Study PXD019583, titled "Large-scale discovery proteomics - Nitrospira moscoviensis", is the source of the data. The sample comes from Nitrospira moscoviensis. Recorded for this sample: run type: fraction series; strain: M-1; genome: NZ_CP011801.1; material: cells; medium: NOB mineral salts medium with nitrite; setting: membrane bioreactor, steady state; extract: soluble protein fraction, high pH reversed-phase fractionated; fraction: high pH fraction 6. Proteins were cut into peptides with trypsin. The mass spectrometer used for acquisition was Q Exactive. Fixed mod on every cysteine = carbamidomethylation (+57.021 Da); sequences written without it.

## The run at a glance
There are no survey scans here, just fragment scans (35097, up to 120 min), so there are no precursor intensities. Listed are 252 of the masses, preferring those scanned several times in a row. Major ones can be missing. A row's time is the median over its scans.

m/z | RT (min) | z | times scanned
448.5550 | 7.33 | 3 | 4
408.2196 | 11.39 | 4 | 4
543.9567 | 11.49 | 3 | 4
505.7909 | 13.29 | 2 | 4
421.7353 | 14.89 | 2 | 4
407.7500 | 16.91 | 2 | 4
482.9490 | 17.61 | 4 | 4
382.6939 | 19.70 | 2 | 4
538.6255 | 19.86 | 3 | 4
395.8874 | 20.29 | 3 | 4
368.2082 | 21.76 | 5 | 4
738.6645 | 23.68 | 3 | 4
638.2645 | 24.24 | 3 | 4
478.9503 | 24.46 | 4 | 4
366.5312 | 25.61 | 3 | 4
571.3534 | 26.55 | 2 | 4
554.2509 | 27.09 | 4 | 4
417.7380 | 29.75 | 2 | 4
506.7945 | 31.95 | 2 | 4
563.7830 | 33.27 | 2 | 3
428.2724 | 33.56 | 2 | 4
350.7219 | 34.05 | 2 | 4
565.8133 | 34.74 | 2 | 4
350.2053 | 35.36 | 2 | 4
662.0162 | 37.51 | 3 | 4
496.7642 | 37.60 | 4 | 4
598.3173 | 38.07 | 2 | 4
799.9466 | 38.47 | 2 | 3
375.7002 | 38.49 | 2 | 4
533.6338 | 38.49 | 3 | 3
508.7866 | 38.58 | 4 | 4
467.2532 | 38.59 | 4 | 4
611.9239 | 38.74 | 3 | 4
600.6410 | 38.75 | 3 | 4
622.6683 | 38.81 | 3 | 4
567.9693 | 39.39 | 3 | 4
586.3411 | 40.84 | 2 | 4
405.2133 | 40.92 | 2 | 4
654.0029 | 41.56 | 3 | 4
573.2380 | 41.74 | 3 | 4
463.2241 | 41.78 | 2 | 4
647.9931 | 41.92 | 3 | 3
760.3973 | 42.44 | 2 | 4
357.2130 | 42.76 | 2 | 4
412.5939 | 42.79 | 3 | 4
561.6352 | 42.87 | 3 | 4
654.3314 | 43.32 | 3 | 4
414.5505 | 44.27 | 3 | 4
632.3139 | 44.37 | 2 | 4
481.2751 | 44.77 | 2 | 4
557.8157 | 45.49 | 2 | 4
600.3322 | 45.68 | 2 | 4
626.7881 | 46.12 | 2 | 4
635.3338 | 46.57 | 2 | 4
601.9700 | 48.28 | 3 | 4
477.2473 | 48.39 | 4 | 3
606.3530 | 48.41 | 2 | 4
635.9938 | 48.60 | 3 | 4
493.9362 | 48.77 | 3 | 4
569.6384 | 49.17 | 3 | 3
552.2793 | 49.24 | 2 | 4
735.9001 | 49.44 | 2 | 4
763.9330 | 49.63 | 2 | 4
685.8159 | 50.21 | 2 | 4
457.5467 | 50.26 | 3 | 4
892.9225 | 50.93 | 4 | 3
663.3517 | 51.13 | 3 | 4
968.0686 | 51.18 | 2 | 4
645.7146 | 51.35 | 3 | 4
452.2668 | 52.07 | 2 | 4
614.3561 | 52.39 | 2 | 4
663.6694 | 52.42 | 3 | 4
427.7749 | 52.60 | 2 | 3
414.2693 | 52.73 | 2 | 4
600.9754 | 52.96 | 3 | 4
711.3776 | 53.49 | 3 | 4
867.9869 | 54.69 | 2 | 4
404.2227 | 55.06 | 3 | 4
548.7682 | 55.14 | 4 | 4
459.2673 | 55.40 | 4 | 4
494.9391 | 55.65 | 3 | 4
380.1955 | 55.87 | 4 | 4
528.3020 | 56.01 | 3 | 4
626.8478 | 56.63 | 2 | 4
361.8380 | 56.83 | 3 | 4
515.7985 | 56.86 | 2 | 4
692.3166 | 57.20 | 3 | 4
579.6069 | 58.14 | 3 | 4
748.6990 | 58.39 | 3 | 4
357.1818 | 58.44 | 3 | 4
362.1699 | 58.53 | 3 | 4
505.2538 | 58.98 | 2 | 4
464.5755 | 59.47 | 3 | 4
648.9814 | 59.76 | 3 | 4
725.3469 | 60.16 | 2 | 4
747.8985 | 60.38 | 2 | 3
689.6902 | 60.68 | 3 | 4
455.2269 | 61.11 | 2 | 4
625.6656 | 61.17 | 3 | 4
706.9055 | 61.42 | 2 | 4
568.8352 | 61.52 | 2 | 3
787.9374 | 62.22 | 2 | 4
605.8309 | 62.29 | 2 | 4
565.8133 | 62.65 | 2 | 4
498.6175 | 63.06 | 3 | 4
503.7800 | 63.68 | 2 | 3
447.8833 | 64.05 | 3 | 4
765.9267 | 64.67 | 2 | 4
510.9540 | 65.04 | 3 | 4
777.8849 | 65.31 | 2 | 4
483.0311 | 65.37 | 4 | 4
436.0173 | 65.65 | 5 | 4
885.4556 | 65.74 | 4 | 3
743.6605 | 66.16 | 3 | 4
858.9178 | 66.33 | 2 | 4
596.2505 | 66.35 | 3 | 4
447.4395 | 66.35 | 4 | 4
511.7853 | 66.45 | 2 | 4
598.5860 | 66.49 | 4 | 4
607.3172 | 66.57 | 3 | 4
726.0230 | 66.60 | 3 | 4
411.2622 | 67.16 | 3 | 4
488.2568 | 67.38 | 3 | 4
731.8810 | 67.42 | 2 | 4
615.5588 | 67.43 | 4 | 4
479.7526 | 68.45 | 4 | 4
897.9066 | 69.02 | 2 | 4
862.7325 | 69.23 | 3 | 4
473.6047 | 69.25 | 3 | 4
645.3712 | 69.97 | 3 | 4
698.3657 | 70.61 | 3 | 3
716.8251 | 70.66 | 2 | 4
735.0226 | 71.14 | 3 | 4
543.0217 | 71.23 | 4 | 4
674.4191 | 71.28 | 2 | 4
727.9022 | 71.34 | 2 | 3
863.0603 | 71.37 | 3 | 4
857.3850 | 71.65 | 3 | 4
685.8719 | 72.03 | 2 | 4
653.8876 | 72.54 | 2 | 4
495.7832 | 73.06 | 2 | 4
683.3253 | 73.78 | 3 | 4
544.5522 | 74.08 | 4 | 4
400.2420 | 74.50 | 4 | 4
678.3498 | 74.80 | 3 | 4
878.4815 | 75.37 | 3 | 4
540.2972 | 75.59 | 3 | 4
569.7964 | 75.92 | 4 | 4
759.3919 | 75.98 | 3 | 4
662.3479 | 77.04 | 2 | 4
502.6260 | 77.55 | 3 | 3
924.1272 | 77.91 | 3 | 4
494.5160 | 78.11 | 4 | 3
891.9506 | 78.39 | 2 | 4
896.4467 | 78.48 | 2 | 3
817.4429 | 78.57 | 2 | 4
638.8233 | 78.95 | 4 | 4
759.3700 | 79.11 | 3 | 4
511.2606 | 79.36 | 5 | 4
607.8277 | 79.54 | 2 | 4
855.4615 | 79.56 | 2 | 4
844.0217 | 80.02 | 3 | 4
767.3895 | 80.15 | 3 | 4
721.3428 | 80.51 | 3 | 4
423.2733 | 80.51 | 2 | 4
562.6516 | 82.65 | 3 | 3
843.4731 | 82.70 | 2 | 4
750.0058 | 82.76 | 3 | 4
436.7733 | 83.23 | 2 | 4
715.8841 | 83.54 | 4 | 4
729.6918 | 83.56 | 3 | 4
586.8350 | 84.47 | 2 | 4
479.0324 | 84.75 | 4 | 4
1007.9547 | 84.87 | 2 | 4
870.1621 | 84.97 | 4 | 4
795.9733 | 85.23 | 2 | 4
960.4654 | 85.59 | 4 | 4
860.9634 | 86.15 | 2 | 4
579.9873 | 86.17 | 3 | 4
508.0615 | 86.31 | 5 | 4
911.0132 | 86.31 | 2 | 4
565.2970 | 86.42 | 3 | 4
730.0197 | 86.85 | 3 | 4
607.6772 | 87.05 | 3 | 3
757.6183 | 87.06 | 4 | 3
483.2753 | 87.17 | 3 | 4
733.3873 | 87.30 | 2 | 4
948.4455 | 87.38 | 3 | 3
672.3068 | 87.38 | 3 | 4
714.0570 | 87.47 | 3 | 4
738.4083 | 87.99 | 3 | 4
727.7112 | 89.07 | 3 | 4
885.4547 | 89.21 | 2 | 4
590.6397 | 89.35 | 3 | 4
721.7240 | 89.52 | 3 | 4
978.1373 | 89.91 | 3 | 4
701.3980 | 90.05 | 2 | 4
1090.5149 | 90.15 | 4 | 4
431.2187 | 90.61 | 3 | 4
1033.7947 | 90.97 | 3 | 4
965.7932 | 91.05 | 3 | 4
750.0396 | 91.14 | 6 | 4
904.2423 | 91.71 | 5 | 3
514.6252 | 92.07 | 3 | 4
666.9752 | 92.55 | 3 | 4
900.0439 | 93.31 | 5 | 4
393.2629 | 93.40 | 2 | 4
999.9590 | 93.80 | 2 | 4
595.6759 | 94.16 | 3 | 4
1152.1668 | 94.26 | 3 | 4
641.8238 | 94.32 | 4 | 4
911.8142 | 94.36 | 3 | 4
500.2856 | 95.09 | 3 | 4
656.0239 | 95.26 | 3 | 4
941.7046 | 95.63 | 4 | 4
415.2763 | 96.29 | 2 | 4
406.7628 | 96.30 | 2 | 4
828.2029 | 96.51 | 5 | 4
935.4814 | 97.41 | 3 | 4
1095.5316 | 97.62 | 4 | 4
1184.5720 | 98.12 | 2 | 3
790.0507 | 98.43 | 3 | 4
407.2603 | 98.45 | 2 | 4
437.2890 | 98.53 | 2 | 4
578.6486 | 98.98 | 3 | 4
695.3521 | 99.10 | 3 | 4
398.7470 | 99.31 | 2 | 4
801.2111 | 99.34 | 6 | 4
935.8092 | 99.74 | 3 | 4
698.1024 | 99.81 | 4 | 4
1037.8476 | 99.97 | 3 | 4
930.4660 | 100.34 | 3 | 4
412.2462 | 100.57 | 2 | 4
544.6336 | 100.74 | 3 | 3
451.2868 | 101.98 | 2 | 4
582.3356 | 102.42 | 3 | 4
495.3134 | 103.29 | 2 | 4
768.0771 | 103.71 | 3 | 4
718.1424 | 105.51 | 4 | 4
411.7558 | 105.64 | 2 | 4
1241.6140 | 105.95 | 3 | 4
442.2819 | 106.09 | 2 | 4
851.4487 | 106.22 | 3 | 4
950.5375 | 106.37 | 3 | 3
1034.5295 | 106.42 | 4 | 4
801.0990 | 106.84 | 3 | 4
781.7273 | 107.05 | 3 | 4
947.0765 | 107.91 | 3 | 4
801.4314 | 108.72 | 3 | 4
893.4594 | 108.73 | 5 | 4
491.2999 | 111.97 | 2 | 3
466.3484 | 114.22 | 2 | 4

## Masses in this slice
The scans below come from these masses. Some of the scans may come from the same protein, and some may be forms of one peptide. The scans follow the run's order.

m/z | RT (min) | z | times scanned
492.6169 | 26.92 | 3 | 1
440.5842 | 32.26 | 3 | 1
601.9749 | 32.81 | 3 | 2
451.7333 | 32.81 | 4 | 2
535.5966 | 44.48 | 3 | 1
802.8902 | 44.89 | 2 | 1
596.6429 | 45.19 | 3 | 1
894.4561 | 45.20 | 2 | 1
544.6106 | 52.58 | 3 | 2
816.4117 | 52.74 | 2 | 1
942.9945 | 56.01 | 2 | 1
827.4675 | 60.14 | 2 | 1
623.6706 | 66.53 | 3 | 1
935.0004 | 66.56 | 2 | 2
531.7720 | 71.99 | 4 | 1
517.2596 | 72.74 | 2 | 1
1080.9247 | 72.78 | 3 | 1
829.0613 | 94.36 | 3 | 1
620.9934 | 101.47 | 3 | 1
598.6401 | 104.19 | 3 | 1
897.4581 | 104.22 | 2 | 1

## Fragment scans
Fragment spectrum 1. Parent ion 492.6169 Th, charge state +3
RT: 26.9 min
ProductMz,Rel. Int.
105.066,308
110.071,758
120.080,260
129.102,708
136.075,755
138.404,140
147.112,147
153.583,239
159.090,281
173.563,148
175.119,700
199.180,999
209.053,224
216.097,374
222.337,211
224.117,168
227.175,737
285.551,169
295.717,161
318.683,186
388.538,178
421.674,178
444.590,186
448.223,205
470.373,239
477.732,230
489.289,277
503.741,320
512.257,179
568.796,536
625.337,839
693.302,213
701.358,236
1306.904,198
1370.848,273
Candidate peptides:
* ILIIQGHPDASRR (confidence 99%)
From: Putative NAD(P)H dehydrogenase (Quinone) (NITMOv2_3927, A0A0K2GI69)
Peak assignments: 199.180 = a2; 625.337 = y11^2; 110.071 = Imm-H; 227.175 = b2; 175.119 = y1; 568.796 = y10^2; 503.741 = y9-NH3^2; 489.289 = y4; 701.358 = y6; 448.223 = y8^2; 512.257 = y9^2

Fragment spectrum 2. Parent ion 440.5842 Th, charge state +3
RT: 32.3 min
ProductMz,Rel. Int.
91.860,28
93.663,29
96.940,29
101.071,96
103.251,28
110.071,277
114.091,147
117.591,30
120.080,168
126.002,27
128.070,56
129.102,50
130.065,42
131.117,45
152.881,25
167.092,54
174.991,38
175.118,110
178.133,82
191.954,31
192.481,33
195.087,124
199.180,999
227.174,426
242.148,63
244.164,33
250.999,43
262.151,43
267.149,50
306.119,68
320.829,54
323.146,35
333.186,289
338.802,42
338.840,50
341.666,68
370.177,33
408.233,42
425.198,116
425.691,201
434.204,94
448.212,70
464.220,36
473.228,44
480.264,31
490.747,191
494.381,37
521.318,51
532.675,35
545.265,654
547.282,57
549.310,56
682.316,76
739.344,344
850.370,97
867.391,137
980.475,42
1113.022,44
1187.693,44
Relative to scan 1, this peptide measures about 156.10 Da lighter. The peaks in common include scan 1's b2 and y1. Shifted by that mass, divided by the ion's charge: that scan's y4 to 333.186 (y3 here), y6 to 545.265 (y5 here), y8^2 to 370.177 (y7^2 here), y9^2 to 434.204 (y8^2 here), y10^2 to 490.747 (y9^2 here).
Candidate peptides:
* ILIIQGHPDASR (confidence 99%)
From: Putative NAD(P)H dehydrogenase (Quinone) (NITMOv2_3927, A0A0K2GI69)
Peak assignments: 199.180 = a2; 545.265 = y5; 227.174 = b2; 739.344 = y7; 333.186 = y3; 110.071 = Imm-H; 425.691 = y8-NH3^2; 490.747 = y9^2; 867.391 = y8; 195.087 = int GH; 425.198 = y8-H2O^2; 175.118 = y1; 850.370 = y8-NH3; 101.071 = Imm-Q; 434.204 = y8^2; 682.316 = y6; 448.212 = y4; 341.666 = y6^2; 242.148 = int IQ; 547.282 = y10^2; 167.092 = int GH-CO; 262.151 = y2; 980.475 = y9; 323.146 = int QGH; 370.177 = y7^2

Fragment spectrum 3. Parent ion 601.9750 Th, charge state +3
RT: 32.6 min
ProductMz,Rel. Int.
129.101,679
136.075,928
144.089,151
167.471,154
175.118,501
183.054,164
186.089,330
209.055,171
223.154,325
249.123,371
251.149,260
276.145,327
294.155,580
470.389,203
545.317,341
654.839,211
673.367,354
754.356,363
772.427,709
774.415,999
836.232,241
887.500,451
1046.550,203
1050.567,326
Candidate peptides:
* GVHLAM[Oxidation]EYLTQQNKR (confidence 99%)
From: Glutamate synthase [NADPH] small chain (gltD, A0A0K2GGQ9)
Peak assignments: 774.415 = y6; 136.075 = Imm-Y; 129.101 = a2; 294.155 = b3; 175.118 = y1; 887.500 = y7; 754.356 = b7; 673.367 = y5; 545.317 = y4; 276.145 = b3-H2O; 1050.567 = y8; 223.154 = int HL-CO; 251.149 = int HL

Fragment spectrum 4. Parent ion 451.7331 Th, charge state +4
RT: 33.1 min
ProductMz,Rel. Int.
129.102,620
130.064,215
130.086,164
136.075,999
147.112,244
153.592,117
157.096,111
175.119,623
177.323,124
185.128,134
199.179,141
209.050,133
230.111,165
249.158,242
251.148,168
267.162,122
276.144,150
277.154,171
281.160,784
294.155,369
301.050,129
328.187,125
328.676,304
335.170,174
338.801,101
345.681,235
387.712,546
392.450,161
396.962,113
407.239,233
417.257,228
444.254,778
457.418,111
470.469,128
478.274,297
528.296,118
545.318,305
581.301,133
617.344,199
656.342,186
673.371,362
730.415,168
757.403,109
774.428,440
Same neutral mass as scan 3, in a different charge state and at about the same time. Recurring here: that scan's b3, y1, y4, y5 and y6.
Candidate peptides:
* GVHLAM[Oxidation]EYLTQQNKR (confidence 99%)
From: Glutamate synthase [NADPH] small chain (gltD, A0A0K2GGQ9)
Peak assignments: 136.075 = Imm-Y; 444.254 = y7^2; 175.119 = y1; 129.102 = a2; 387.712 = y6^2; 774.428 = y6; 294.155 = b3; 673.371 = y5; 545.318 = y4; 328.676 = y5-NH3^2; 478.274 = b5; 249.158 = int YL-CO; 407.239 = b4; 417.257 = y3; 656.342 = y5-NH3; 277.154 = int YL; 251.148 = int HL; 230.111 = int TQ; 276.144 = b3-H2O; 185.128 = int LA; 581.301 = y9-H2O^2; 528.296 = y4-NH3; 157.096 = b2; 757.403 = y6-NH3

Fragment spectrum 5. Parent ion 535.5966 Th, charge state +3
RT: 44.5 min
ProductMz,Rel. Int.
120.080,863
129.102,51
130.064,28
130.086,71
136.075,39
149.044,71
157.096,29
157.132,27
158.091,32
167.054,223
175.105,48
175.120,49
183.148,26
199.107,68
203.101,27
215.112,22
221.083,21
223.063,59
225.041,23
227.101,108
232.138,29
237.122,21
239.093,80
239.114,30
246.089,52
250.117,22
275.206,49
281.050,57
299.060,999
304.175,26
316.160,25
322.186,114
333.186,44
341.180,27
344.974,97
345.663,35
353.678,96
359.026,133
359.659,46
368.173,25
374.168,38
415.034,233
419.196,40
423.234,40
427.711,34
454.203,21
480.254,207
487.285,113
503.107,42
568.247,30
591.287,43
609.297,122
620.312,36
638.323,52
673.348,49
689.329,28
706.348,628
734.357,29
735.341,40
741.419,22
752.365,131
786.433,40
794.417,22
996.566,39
Candidate peptides:
* ALHTTNNFPEFTGR (confidence 99%)
From: Glutamate synthase [NADPH] small chain (gltD, A0A0K2GGQ9)
Peak assignments: 120.080 = Imm-F; 706.348 = y6; 480.254 = y4; 752.365 = b7; 609.297 = y5; 322.186 = b3; 227.101 = int PE; 353.678 = y6^2; 199.107 = int PE-CO; 638.323 = b6; 175.120 = y1; 175.105 = int TT-CO; 333.186 = y3; 591.287 = y5-H2O; 423.234 = b4; 735.341 = b7-NH3; 374.168 = int FPE; 620.312 = b6-H2O; 158.091 = y1-NH3; 239.114 = int HT; 232.138 = y2; 734.357 = b7-H2O; 689.329 = y6-NH3; 157.132 = a2; 203.101 = int TT; 304.175 = b3-H2O; 316.160 = y3-NH3; 368.173 = b7-NH3^2; 215.112 = y2-NH3; 454.203 = int HTTN

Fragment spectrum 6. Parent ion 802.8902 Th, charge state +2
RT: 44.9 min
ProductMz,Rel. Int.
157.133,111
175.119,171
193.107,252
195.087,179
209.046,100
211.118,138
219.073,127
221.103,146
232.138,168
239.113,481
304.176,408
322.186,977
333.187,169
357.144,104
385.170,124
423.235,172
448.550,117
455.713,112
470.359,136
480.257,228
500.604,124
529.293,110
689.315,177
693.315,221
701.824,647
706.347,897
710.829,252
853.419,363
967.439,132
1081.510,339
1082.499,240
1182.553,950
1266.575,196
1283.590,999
Same neutral mass as scan 5, in a different charge state and at about the same time. Shared peaks include that scan's b3, b4, y1, y2, y3, y4 and y6.
Candidate peptides:
* ALHTTNNFPEFTGR (confidence 99%)
From: Glutamate synthase [NADPH] small chain (gltD, A0A0K2GGQ9)
Peak assignments: 1283.590 = y11; 322.186 = b3; 1182.553 = y10; 706.347 = y6; 701.824 = y12-H2O^2; 239.113 = int HT; 304.176 = b3-H2O; 853.419 = y7; 1081.510 = y9; 710.829 = y12^2; 480.257 = y4; 1266.575 = y11-NH3; 689.315 = y6-NH3; 423.235 = b4; 175.119 = y1; 333.187 = y3; 232.138 = y2; 221.103 = int HT-H2O; 211.118 = int HT-CO; 157.133 = a2

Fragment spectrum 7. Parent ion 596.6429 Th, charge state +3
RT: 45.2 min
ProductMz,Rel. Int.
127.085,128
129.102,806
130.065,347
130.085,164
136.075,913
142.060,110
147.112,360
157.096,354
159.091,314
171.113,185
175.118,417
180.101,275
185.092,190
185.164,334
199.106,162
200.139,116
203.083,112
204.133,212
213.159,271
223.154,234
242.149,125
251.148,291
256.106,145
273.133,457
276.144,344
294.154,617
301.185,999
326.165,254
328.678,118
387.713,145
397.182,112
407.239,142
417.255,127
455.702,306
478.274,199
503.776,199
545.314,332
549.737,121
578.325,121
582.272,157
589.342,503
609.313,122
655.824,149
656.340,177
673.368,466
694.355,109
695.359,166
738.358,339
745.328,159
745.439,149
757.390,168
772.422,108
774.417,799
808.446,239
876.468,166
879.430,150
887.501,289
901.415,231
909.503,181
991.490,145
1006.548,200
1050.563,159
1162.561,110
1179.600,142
Relative to scan 3, the neutral mass is about 16.00 Da lighter. Recurring here: scan 3's b3, y1, y4, y5, y6, y7 and y8. Moved by the same mass: scan 3's b7 to 738.358.
Candidate peptides:
* GVHLAMEYLTQQNKR (confidence 99%)
From: Glutamate synthase [NADPH] small chain (gltD, A0A0K2GGQ9)
Peak assignments: 136.075 = Imm-Y; 129.102 = a2; 774.417 = y6; 294.154 = b3; 673.368 = y5; 175.118 = y1; 157.096 = b2; 276.144 = b3-H2O; 738.358 = b7; 545.314 = y4; 251.148 = int HL; 887.501 = y7; 223.154 = int HL-CO; 901.415 = b8; 478.274 = b5; 656.340 = y5-NH3; 757.390 = y6-NH3; 1050.563 = y8; 655.824 = y10^2; 387.713 = y6^2; 407.239 = b4; 1179.600 = y9; 417.255 = y3; 609.313 = b6; 328.678 = y5-NH3^2; 203.083 = int AM

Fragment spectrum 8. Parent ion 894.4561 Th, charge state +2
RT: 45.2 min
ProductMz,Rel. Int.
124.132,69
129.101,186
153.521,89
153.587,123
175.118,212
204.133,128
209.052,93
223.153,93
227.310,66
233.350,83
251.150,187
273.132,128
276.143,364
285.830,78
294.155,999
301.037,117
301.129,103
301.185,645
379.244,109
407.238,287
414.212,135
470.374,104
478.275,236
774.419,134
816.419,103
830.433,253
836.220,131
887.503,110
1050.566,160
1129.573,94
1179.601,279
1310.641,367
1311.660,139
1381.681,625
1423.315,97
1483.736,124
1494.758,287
The same neutral mass as scan 7, in a different charge state and at about the same time. Shared peaks include scan 7's b3, b4, b5, y1, y6, y7, y8 and y9.
Candidate peptides:
* GVHLAMEYLTQQNKR (confidence 90%)
From: Glutamate synthase [NADPH] small chain (gltD, A0A0K2GGQ9)
Peak assignments: 294.155 = b3; 1381.681 = y11; 1310.641 = y10; 276.143 = b3-H2O; 407.238 = b4; 1494.758 = y12; 1179.601 = y9; 478.275 = b5; 175.118 = y1; 251.150 = int HL; 129.101 = a2; 1050.566 = y8; 774.419 = y6; 887.503 = y7; 379.244 = a4; 816.419 = y13^2; 223.153 = int HL-CO

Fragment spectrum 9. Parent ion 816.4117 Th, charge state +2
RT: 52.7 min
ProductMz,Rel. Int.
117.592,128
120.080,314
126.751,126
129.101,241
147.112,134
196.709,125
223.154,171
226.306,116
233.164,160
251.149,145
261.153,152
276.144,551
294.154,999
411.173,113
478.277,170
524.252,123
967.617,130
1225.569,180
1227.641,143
Compared with scan 8, this peptide measures about 156.09 Da lighter. Recurring here: that scan's b3 and b5. Moved by the same mass: that scan's y11 to 1225.569 (y10 here).
Candidate peptides:
* GVHLAMEYLTQQNK (confidence 90%)
From: Glutamate synthase [NADPH] small chain (gltD, A0A0K2GGQ9)
Peak assignments: 294.154 = b3; 276.144 = b3-H2O; 129.101 = a2; 1225.569 = y10; 223.154 = int HL-CO; 478.277 = b5; 261.153 = y2; 251.149 = int HL; 147.112 = y1

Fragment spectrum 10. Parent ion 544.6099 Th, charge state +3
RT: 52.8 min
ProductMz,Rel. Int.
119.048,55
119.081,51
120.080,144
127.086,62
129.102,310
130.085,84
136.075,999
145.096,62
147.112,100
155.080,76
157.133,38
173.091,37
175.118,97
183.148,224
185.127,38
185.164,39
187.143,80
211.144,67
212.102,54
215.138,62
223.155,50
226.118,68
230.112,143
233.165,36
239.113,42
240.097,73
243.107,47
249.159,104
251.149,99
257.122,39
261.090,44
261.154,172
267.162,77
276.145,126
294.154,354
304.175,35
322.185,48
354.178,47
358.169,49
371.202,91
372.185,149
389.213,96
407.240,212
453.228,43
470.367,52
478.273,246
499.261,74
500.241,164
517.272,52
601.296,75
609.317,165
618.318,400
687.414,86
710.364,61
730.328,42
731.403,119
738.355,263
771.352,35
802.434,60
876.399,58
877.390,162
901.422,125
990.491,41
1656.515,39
The same neutral mass as scan 9, at another charge and at about the same time. The peaks in common include scan 9's b3, b5, y1 and y2.
Candidate peptides:
* GVHLAMEYLTQQNK (confidence 99%)
From: Glutamate synthase [NADPH] small chain (gltD, A0A0K2GGQ9)
Peak assignments: 136.075 = Imm-Y; 618.318 = y5; 294.154 = b3; 129.102 = a2; 738.355 = b7; 478.273 = b5; 407.240 = b4; 261.154 = y2; 609.317 = b6; 500.241 = y4-NH3; 372.185 = y3-NH3; 230.112 = int TQ; 276.145 = b3-H2O; 901.422 = b8; 731.403 = y6; 147.112 = y1; 251.149 = int HL; 389.213 = y3; 371.202 = y3-H2O; 130.085 = y1-NH3; 187.143 = int LT-CO; 601.296 = y5-NH3; 499.261 = y4-H2O; 215.138 = int LT; 710.364 = a7; 212.102 = int TQ-H2O; 517.272 = y4; 223.155 = int HL-CO; 358.169 = int TQQ; 322.185 = int HLA; 243.107 = int QN; 261.090 = int ME; 453.228 = int HLAM; 257.122 = int QQ; 157.133 = int LA-CO; 185.127 = int LA

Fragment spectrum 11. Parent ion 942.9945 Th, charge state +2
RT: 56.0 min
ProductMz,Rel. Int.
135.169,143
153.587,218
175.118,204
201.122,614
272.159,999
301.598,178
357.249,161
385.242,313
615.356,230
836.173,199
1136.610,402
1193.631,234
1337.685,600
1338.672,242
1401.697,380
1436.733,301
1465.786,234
Candidate peptides:
* TVAIVGSGPAGM[Oxidation]AAAQQLAR (confidence 90%)
From: Glutamate synthase [NADPH] small chain (gltD, A0A0K2GGQ9)
Peak assignments: 272.159 = b3; 201.122 = b2; 1337.685 = y15-CH4SO; 1136.610 = y12-CH4SO; 385.242 = b4; 1193.631 = y13-CH4SO; 615.356 = y5; 175.118 = y1; 357.249 = a4

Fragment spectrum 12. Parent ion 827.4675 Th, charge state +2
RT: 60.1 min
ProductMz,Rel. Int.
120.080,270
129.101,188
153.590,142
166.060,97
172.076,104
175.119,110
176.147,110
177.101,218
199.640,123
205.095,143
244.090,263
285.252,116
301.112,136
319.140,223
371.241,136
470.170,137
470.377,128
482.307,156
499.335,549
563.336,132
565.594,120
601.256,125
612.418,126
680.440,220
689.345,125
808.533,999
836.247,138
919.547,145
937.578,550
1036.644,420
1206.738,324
Candidate peptides:
* GFNEGLVEPVLPVRK (confidence 99%)
From: Glutamate synthase [NADPH] small chain (gltD, A0A0K2GGQ9)
Peak assignments: 808.533 = y7; 937.578 = y8; 499.335 = y4; 1036.644 = y9; 1206.738 = y11; 120.080 = Imm-F; 244.090 = int NE; 319.140 = b3; 177.101 = a2; 129.101 = y1-H2O; 482.307 = y4-NH3; 205.095 = b2; 301.112 = int NEG; 612.418 = y5; 601.256 = b6-NH3

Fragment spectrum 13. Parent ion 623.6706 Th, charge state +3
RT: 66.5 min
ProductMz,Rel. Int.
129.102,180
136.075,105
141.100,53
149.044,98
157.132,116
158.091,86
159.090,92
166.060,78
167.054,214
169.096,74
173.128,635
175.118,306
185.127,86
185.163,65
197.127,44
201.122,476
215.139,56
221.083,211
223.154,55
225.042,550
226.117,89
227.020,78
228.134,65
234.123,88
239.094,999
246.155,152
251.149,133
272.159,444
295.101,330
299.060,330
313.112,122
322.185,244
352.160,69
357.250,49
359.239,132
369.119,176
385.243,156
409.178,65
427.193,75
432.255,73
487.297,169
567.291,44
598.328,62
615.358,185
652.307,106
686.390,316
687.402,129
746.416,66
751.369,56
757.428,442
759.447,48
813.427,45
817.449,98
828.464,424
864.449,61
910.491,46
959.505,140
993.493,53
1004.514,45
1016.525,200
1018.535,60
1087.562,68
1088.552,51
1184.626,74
Relative to scan 11, the neutral mass is about 15.98 Da lighter. Shared peaks include scan 11's b2, b3, b4, y1 and y5.
Candidate peptides:
* TVAIVGSGPAGMAAAQQLAR (confidence 99%)
From: Glutamate synthase [NADPH] small chain (gltD, A0A0K2GGQ9)
Peak assignments: 173.128 = a2; 201.122 = b2; 272.159 = b3; 757.428 = y7; 828.464 = y8; 686.390 = y6; 175.118 = y1; 1016.525 = y10; 615.358 = y5; 487.297 = y4; 385.243 = b4; 246.155 = y2; 959.505 = y9; 359.239 = y3; 157.132 = int AI-CO; 226.117 = int GPA; 185.127 = int AI; 158.091 = y1-NH3; 169.096 = int PA; 1184.626 = y12; 1087.562 = y11; 598.328 = y5-NH3; 141.100 = int PA-CO; 357.250 = a4; 910.491 = b11

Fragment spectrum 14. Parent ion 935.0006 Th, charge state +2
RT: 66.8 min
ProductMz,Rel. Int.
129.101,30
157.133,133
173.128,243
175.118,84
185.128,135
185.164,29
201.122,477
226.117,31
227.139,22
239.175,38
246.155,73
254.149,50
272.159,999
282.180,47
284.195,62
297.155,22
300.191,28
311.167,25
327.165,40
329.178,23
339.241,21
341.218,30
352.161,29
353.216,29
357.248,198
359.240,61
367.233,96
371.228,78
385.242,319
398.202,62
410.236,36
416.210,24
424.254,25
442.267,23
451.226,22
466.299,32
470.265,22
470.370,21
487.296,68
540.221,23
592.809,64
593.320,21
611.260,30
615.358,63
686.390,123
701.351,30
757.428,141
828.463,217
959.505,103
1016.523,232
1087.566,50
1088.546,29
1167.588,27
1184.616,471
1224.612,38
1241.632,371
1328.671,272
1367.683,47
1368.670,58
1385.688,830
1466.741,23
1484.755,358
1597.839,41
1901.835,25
Same neutral mass as scan 13, at another charge and at about the same time. Recurring here: that scan's y5, y6, y7, y8, y9, y10, y11 and y12.
Candidate peptides:
* TVAIVGSGPAGMAAAQQLAR (confidence 99%)
From: Glutamate synthase [NADPH] small chain (gltD, A0A0K2GGQ9)
Peak assignments: 272.159 = b3; 1385.688 = y15; 201.122 = b2; 1184.616 = y12; 1241.632 = y13; 1484.755 = y16; 385.242 = b4; 1328.671 = y14; 173.128 = a2; 1016.523 = y10; 828.463 = y8; 357.248 = a4; 757.428 = y7; 185.128 = int AI; 157.133 = int AI-CO; 686.390 = y6; 959.505 = y9; 367.233 = b4-H2O; 175.118 = y1; 246.155 = y2; 487.296 = y4; 592.809 = y12^2; 615.358 = y5; 284.195 = int VAI; 359.240 = y3; 1368.670 = y15-NH3; 254.149 = b3-H2O; 1087.566 = y11; 1367.683 = y15-H2O; 1597.839 = y17; 1224.612 = y13-NH3; 466.299 = b5-H2O; 226.117 = int GPA; 341.218 = int AIVG; 1167.588 = y12-NH3; 1466.741 = y16-H2O; 470.265 = y4-NH3

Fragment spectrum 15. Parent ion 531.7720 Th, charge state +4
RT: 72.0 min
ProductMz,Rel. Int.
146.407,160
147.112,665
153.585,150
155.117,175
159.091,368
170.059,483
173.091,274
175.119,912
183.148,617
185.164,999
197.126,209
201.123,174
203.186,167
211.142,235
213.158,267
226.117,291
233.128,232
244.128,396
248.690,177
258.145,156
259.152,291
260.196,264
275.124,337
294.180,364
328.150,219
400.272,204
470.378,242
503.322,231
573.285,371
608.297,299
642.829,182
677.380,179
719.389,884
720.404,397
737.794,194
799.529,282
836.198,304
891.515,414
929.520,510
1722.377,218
Candidate peptides:
* VLDWKEMYEPISEDKLK isolated at M+1 (confidence 90%)
From: Glutamate synthase [NADPH] small chain (gltD, A0A0K2GGQ9)
Peak assignments: 185.164 = a2; 719.389 = y6; 147.112 = y1; 929.520 = y8; 159.091 = Imm-W; 213.158 = b2; 260.196 = y2; 503.322 = y4

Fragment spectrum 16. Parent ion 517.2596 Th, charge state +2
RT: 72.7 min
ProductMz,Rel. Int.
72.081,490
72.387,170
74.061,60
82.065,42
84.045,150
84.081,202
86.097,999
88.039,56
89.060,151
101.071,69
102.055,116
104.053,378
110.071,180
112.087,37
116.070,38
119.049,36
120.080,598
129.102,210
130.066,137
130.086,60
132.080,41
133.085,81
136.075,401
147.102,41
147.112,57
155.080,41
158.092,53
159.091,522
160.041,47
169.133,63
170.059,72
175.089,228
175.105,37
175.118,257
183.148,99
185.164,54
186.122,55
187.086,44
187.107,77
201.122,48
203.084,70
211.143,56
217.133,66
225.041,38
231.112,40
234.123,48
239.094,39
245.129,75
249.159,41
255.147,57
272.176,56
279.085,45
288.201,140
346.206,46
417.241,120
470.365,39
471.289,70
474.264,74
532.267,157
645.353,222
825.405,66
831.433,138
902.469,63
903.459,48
Candidate peptides:
* MAWLDELR (confidence 99%)
From: Putative NAD(P)H dehydrogenase (Quinone) (NITMOv2_3927, A0A0K2GI69)
Peak assignments: 86.097 = Imm-L/I; 159.091 = Imm-W; 104.053 = Imm-M; 175.118 = y1; 175.089 = a2; 645.353 = y5; 532.267 = y4; 84.045 = Imm-E-H2O; 288.201 = y2; 831.433 = y6; 417.241 = y3; 102.055 = Imm-E; 203.084 = b2; 902.469 = y7; 88.039 = Imm-D; 158.092 = y1-NH3; 112.087 = Imm-R-NH3

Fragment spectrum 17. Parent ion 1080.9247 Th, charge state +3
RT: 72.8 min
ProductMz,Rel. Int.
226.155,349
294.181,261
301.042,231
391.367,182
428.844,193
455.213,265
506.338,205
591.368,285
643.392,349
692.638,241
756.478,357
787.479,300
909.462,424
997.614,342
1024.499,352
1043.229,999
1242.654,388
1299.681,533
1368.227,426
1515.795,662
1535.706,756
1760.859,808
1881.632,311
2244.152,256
Candidate peptides:
* LPPVVHLAAVPTGVKPKPEAVDDYEEIVTR isolated at M+1 (confidence 90%)
From: Uncharacterized protein (NITMOv2_0303, A0A0K2G6Z0)
Peak assignments: 1760.859 = y15; 1535.706 = y13; 1368.227 = b26-NH3^2; 909.462 = y7; 1242.654 = y23^2; 756.478 = b7; 1024.499 = y8; 226.155 = int KP; 643.392 = b6; 997.614 = b10; 294.181 = int PPV; 506.338 = b5

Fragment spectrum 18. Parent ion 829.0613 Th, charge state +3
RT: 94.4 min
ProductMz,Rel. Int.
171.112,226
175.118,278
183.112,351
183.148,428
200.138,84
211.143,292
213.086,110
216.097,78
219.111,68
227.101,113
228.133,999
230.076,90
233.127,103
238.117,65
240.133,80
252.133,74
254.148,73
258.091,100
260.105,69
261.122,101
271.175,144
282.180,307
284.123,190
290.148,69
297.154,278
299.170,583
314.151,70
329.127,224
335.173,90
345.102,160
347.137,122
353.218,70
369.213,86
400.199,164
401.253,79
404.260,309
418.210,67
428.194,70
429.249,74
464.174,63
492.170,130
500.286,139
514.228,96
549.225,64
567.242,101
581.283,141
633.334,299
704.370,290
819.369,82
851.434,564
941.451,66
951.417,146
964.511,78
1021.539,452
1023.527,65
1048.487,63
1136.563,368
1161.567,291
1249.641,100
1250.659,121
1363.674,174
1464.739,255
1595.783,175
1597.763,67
Candidate peptides:
* GAVAVDDNFMTNLDGIFAGGDTKR isolated at M+1 (confidence 95%)
From: Glutamate synthase [NADPH] small chain (gltD, A0A0K2GGQ9)
Peak assignments: 228.133 = b3; 299.170 = b4; 851.434 = y8; 1021.539 = y10; 1136.563 = y11; 404.260 = y3; 633.334 = y6; 704.370 = y7; 175.118 = y1; 1464.739 = y14; 171.112 = int AV; 329.127 = int MTN-H2O; 1595.783 = y15; 345.102 = int DDN; 271.175 = a4; 492.170 = int DDNF; 347.137 = int MTN; 1249.641 = y12; 230.076 = int DN; 200.138 = a3; 216.097 = int TN; 964.511 = y9; 219.111 = int FA

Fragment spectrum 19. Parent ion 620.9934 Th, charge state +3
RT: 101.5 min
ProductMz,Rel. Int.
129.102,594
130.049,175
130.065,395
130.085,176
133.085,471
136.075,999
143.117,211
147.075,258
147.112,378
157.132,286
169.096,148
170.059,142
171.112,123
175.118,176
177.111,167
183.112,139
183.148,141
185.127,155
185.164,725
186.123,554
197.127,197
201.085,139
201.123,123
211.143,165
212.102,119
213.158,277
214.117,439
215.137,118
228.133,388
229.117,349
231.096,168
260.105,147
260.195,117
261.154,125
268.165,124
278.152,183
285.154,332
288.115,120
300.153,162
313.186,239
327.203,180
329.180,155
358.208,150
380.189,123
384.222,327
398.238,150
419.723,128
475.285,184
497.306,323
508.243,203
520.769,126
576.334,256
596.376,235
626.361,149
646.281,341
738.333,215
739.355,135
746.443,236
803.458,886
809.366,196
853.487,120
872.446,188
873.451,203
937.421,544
Candidate peptides:
* MQTADVLDAIGGLTSQLK (confidence 90%)
From: Uncharacterized protein (NITMOv2_0303, A0A0K2G6Z0)
Peak assignments: 803.458 = y8; 129.102 = y1-H2O; 147.112 = y1; 646.281 = b6; 576.334 = y5; 746.443 = y7; 475.285 = y4; 130.085 = y1-NH3; 260.105 = b2; 260.195 = y2
Likely also present: IVGGVAVINVGAATETEMK (3+), giving 213.158 = b2; 278.152 = y2; 327.203 = b4; 497.306 = b6; 508.243 = y4; 596.376 = b7; 738.333 = y6; 809.366 = y7; 937.421 = y9

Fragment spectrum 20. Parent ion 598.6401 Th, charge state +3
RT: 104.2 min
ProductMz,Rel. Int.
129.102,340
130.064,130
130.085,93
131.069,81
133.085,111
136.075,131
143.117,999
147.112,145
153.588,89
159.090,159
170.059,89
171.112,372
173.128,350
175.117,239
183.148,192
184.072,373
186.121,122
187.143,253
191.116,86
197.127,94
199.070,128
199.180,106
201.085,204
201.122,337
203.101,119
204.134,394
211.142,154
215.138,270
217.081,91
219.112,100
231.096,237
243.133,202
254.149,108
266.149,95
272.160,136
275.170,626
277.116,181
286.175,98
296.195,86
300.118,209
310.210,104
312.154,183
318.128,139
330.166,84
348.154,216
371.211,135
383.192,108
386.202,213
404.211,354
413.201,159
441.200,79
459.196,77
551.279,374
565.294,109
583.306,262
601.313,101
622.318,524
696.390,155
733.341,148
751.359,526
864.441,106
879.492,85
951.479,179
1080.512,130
Candidate peptides:
* GLTESLIESLEAFEAGK (confidence 99%)
From: Uncharacterized protein (NITMOv2_0303, A0A0K2G6Z0)
Peak assignments: 143.117 = a2; 275.170 = y3; 751.359 = y7; 622.318 = y6; 204.134 = y2; 551.279 = y5; 171.112 = b2; 404.211 = y4; 173.128 = int SL-CO; 129.102 = y1-H2O; 201.122 = int SL; 215.138 = int LT; 583.306 = b6-H2O; 187.143 = int LT-CO; 231.096 = int TE; 348.154 = int EAF; 386.202 = y4-H2O; 300.118 = int TES-H2O; 201.085 = int EA; 243.133 = int IE; 312.154 = int ESL-H2O; 277.116 = int FE; 951.479 = y9; 696.390 = b7-H2O; 733.341 = y7-H2O; 147.112 = y1; 318.128 = int TES; 272.160 = b3; 1080.512 = y10; 199.070 = int ES-H2O; 186.121 = y2-H2O; 203.101 = int TE-CO; 383.192 = b4-H2O; 254.149 = b3-H2O; 864.441 = y8; 601.313 = b6; 219.112 = int AF; 197.127 = int LT-H2O; 130.085 = y1-NH3; 217.081 = int ES; 191.116 = int AF-CO; 330.166 = int ESL

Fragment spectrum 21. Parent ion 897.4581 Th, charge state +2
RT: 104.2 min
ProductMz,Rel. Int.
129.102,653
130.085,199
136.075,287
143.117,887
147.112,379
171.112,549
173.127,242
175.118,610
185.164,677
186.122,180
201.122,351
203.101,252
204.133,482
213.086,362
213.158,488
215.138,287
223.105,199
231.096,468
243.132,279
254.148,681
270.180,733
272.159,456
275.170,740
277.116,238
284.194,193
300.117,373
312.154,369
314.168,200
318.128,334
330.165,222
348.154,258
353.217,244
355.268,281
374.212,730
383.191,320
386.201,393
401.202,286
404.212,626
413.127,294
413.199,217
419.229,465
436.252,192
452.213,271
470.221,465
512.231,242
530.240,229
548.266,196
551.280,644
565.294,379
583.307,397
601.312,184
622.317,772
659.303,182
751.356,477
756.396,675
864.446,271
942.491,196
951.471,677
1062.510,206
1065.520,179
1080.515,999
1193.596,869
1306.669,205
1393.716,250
Same neutral mass as scan 20, in a different charge state and at about the same time. The peaks in common include that scan's y3, y4, y5, y6, y7, y8, y9 and y10.
Candidate peptides:
* GLTESLIESLEAFEAGK (confidence 99%)
From: Uncharacterized protein (NITMOv2_0303, A0A0K2G6Z0)
Peak assignments: 1080.515 = y10; 143.117 = a2; 1193.596 = y11; 622.317 = y6; 275.170 = y3; 254.148 = b3-H2O; 951.471 = y9; 129.102 = y1-H2O; 551.280 = y5; 404.212 = y4; 171.112 = b2; 204.133 = y2; 751.356 = y7; 231.096 = int TE; 470.221 = b5-H2O; 272.159 = b3; 583.307 = b6-H2O; 386.201 = y4-H2O; 147.112 = y1; 300.117 = int TES-H2O; 312.154 = int ESL-H2O; 213.086 = int TE-H2O; 201.122 = int SL; 318.128 = int TES; 383.191 = b4-H2O; 215.138 = int LT; 401.202 = b4; 243.132 = int IE; 864.446 = y8; 348.154 = int EAF; 203.101 = int TE-CO; 1393.716 = y13; 173.127 = int SL-CO; 277.116 = int FE; 330.165 = int ESL; 1062.510 = y10-H2O; 1306.669 = y12; 314.168 = int LEA; 130.085 = y1-NH3; 601.312 = b6; 186.122 = y2-H2O

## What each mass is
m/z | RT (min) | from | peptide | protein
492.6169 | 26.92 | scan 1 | ILIIQGHPDASRR | Putative NAD(P)H dehydrogenase (Quinone) (A0A0K2GI69)
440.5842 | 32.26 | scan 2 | ILIIQGHPDASR | Putative NAD(P)H dehydrogenase (Quinone) (A0A0K2GI69)
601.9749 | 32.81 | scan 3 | GVHLAM[Oxidation]EYLTQQNKR | gltD
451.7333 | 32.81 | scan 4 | GVHLAM[Oxidation]EYLTQQNKR | gltD
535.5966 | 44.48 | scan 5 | ALHTTNNFPEFTGR | gltD
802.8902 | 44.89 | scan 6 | ALHTTNNFPEFTGR | gltD
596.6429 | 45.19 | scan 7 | GVHLAMEYLTQQNKR | gltD
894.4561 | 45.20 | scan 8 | GVHLAMEYLTQQNKR | gltD
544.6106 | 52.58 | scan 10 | GVHLAMEYLTQQNK | gltD
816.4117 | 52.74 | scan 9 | GVHLAMEYLTQQNK | gltD
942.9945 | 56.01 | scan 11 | TVAIVGSGPAGM[Oxidation]AAAQQLAR | gltD
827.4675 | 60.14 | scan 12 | GFNEGLVEPVLPVRK | gltD
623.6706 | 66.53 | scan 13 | TVAIVGSGPAGMAAAQQLAR | gltD
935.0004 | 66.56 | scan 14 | TVAIVGSGPAGMAAAQQLAR | gltD
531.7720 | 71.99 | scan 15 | VLDWKEMYEPISEDKLK isolated at M+1 | gltD
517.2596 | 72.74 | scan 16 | MAWLDELR | Putative NAD(P)H dehydrogenase (Quinone) (A0A0K2GI69)
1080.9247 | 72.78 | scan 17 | LPPVVHLAAVPTGVKPKPEAVDDYEEIVTR isolated at M+1 | Uncharacterized protein (A0A0K2G6Z0)
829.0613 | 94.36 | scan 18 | GAVAVDDNFMTNLDGIFAGGDTKR isolated at M+1 | gltD
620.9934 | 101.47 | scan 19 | MQTADVLDAIGGLTSQLK | Uncharacterized protein (A0A0K2G6Z0)
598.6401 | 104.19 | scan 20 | GLTESLIESLEAFEAGK | Uncharacterized protein (A0A0K2G6Z0)
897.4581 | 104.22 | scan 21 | GLTESLIESLEAFEAGK | Uncharacterized protein (A0A0K2G6Z0)

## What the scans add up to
- Scans 1, 2 and 16: 3 peptides of Putative NAD(P)H dehydrogenase (Quinone) (NITMOv2_3927, A0A0K2GI69). These scans cover residues 5-17 and 179-186 of its 193 residues.
- Scans 3, 4, 5, 6, 7, 8, 9, 10, 11, 12, 13, 14, 15 and 18: 7 peptides of Glutamate synthase [NADPH] small chain (gltD, A0A0K2GGQ9). These scans cover residues 24-40, 84-97, 129-143, 147-166, 255-269 and 421-444 of its 478 residues.
- Scans 17, 19, 20 and 21: 3 peptides of Uncharacterized protein (NITMOv2_0303, A0A0K2G6Z0). These scans cover residues 1-18, 24-53 and 65-81 of its 140 residues.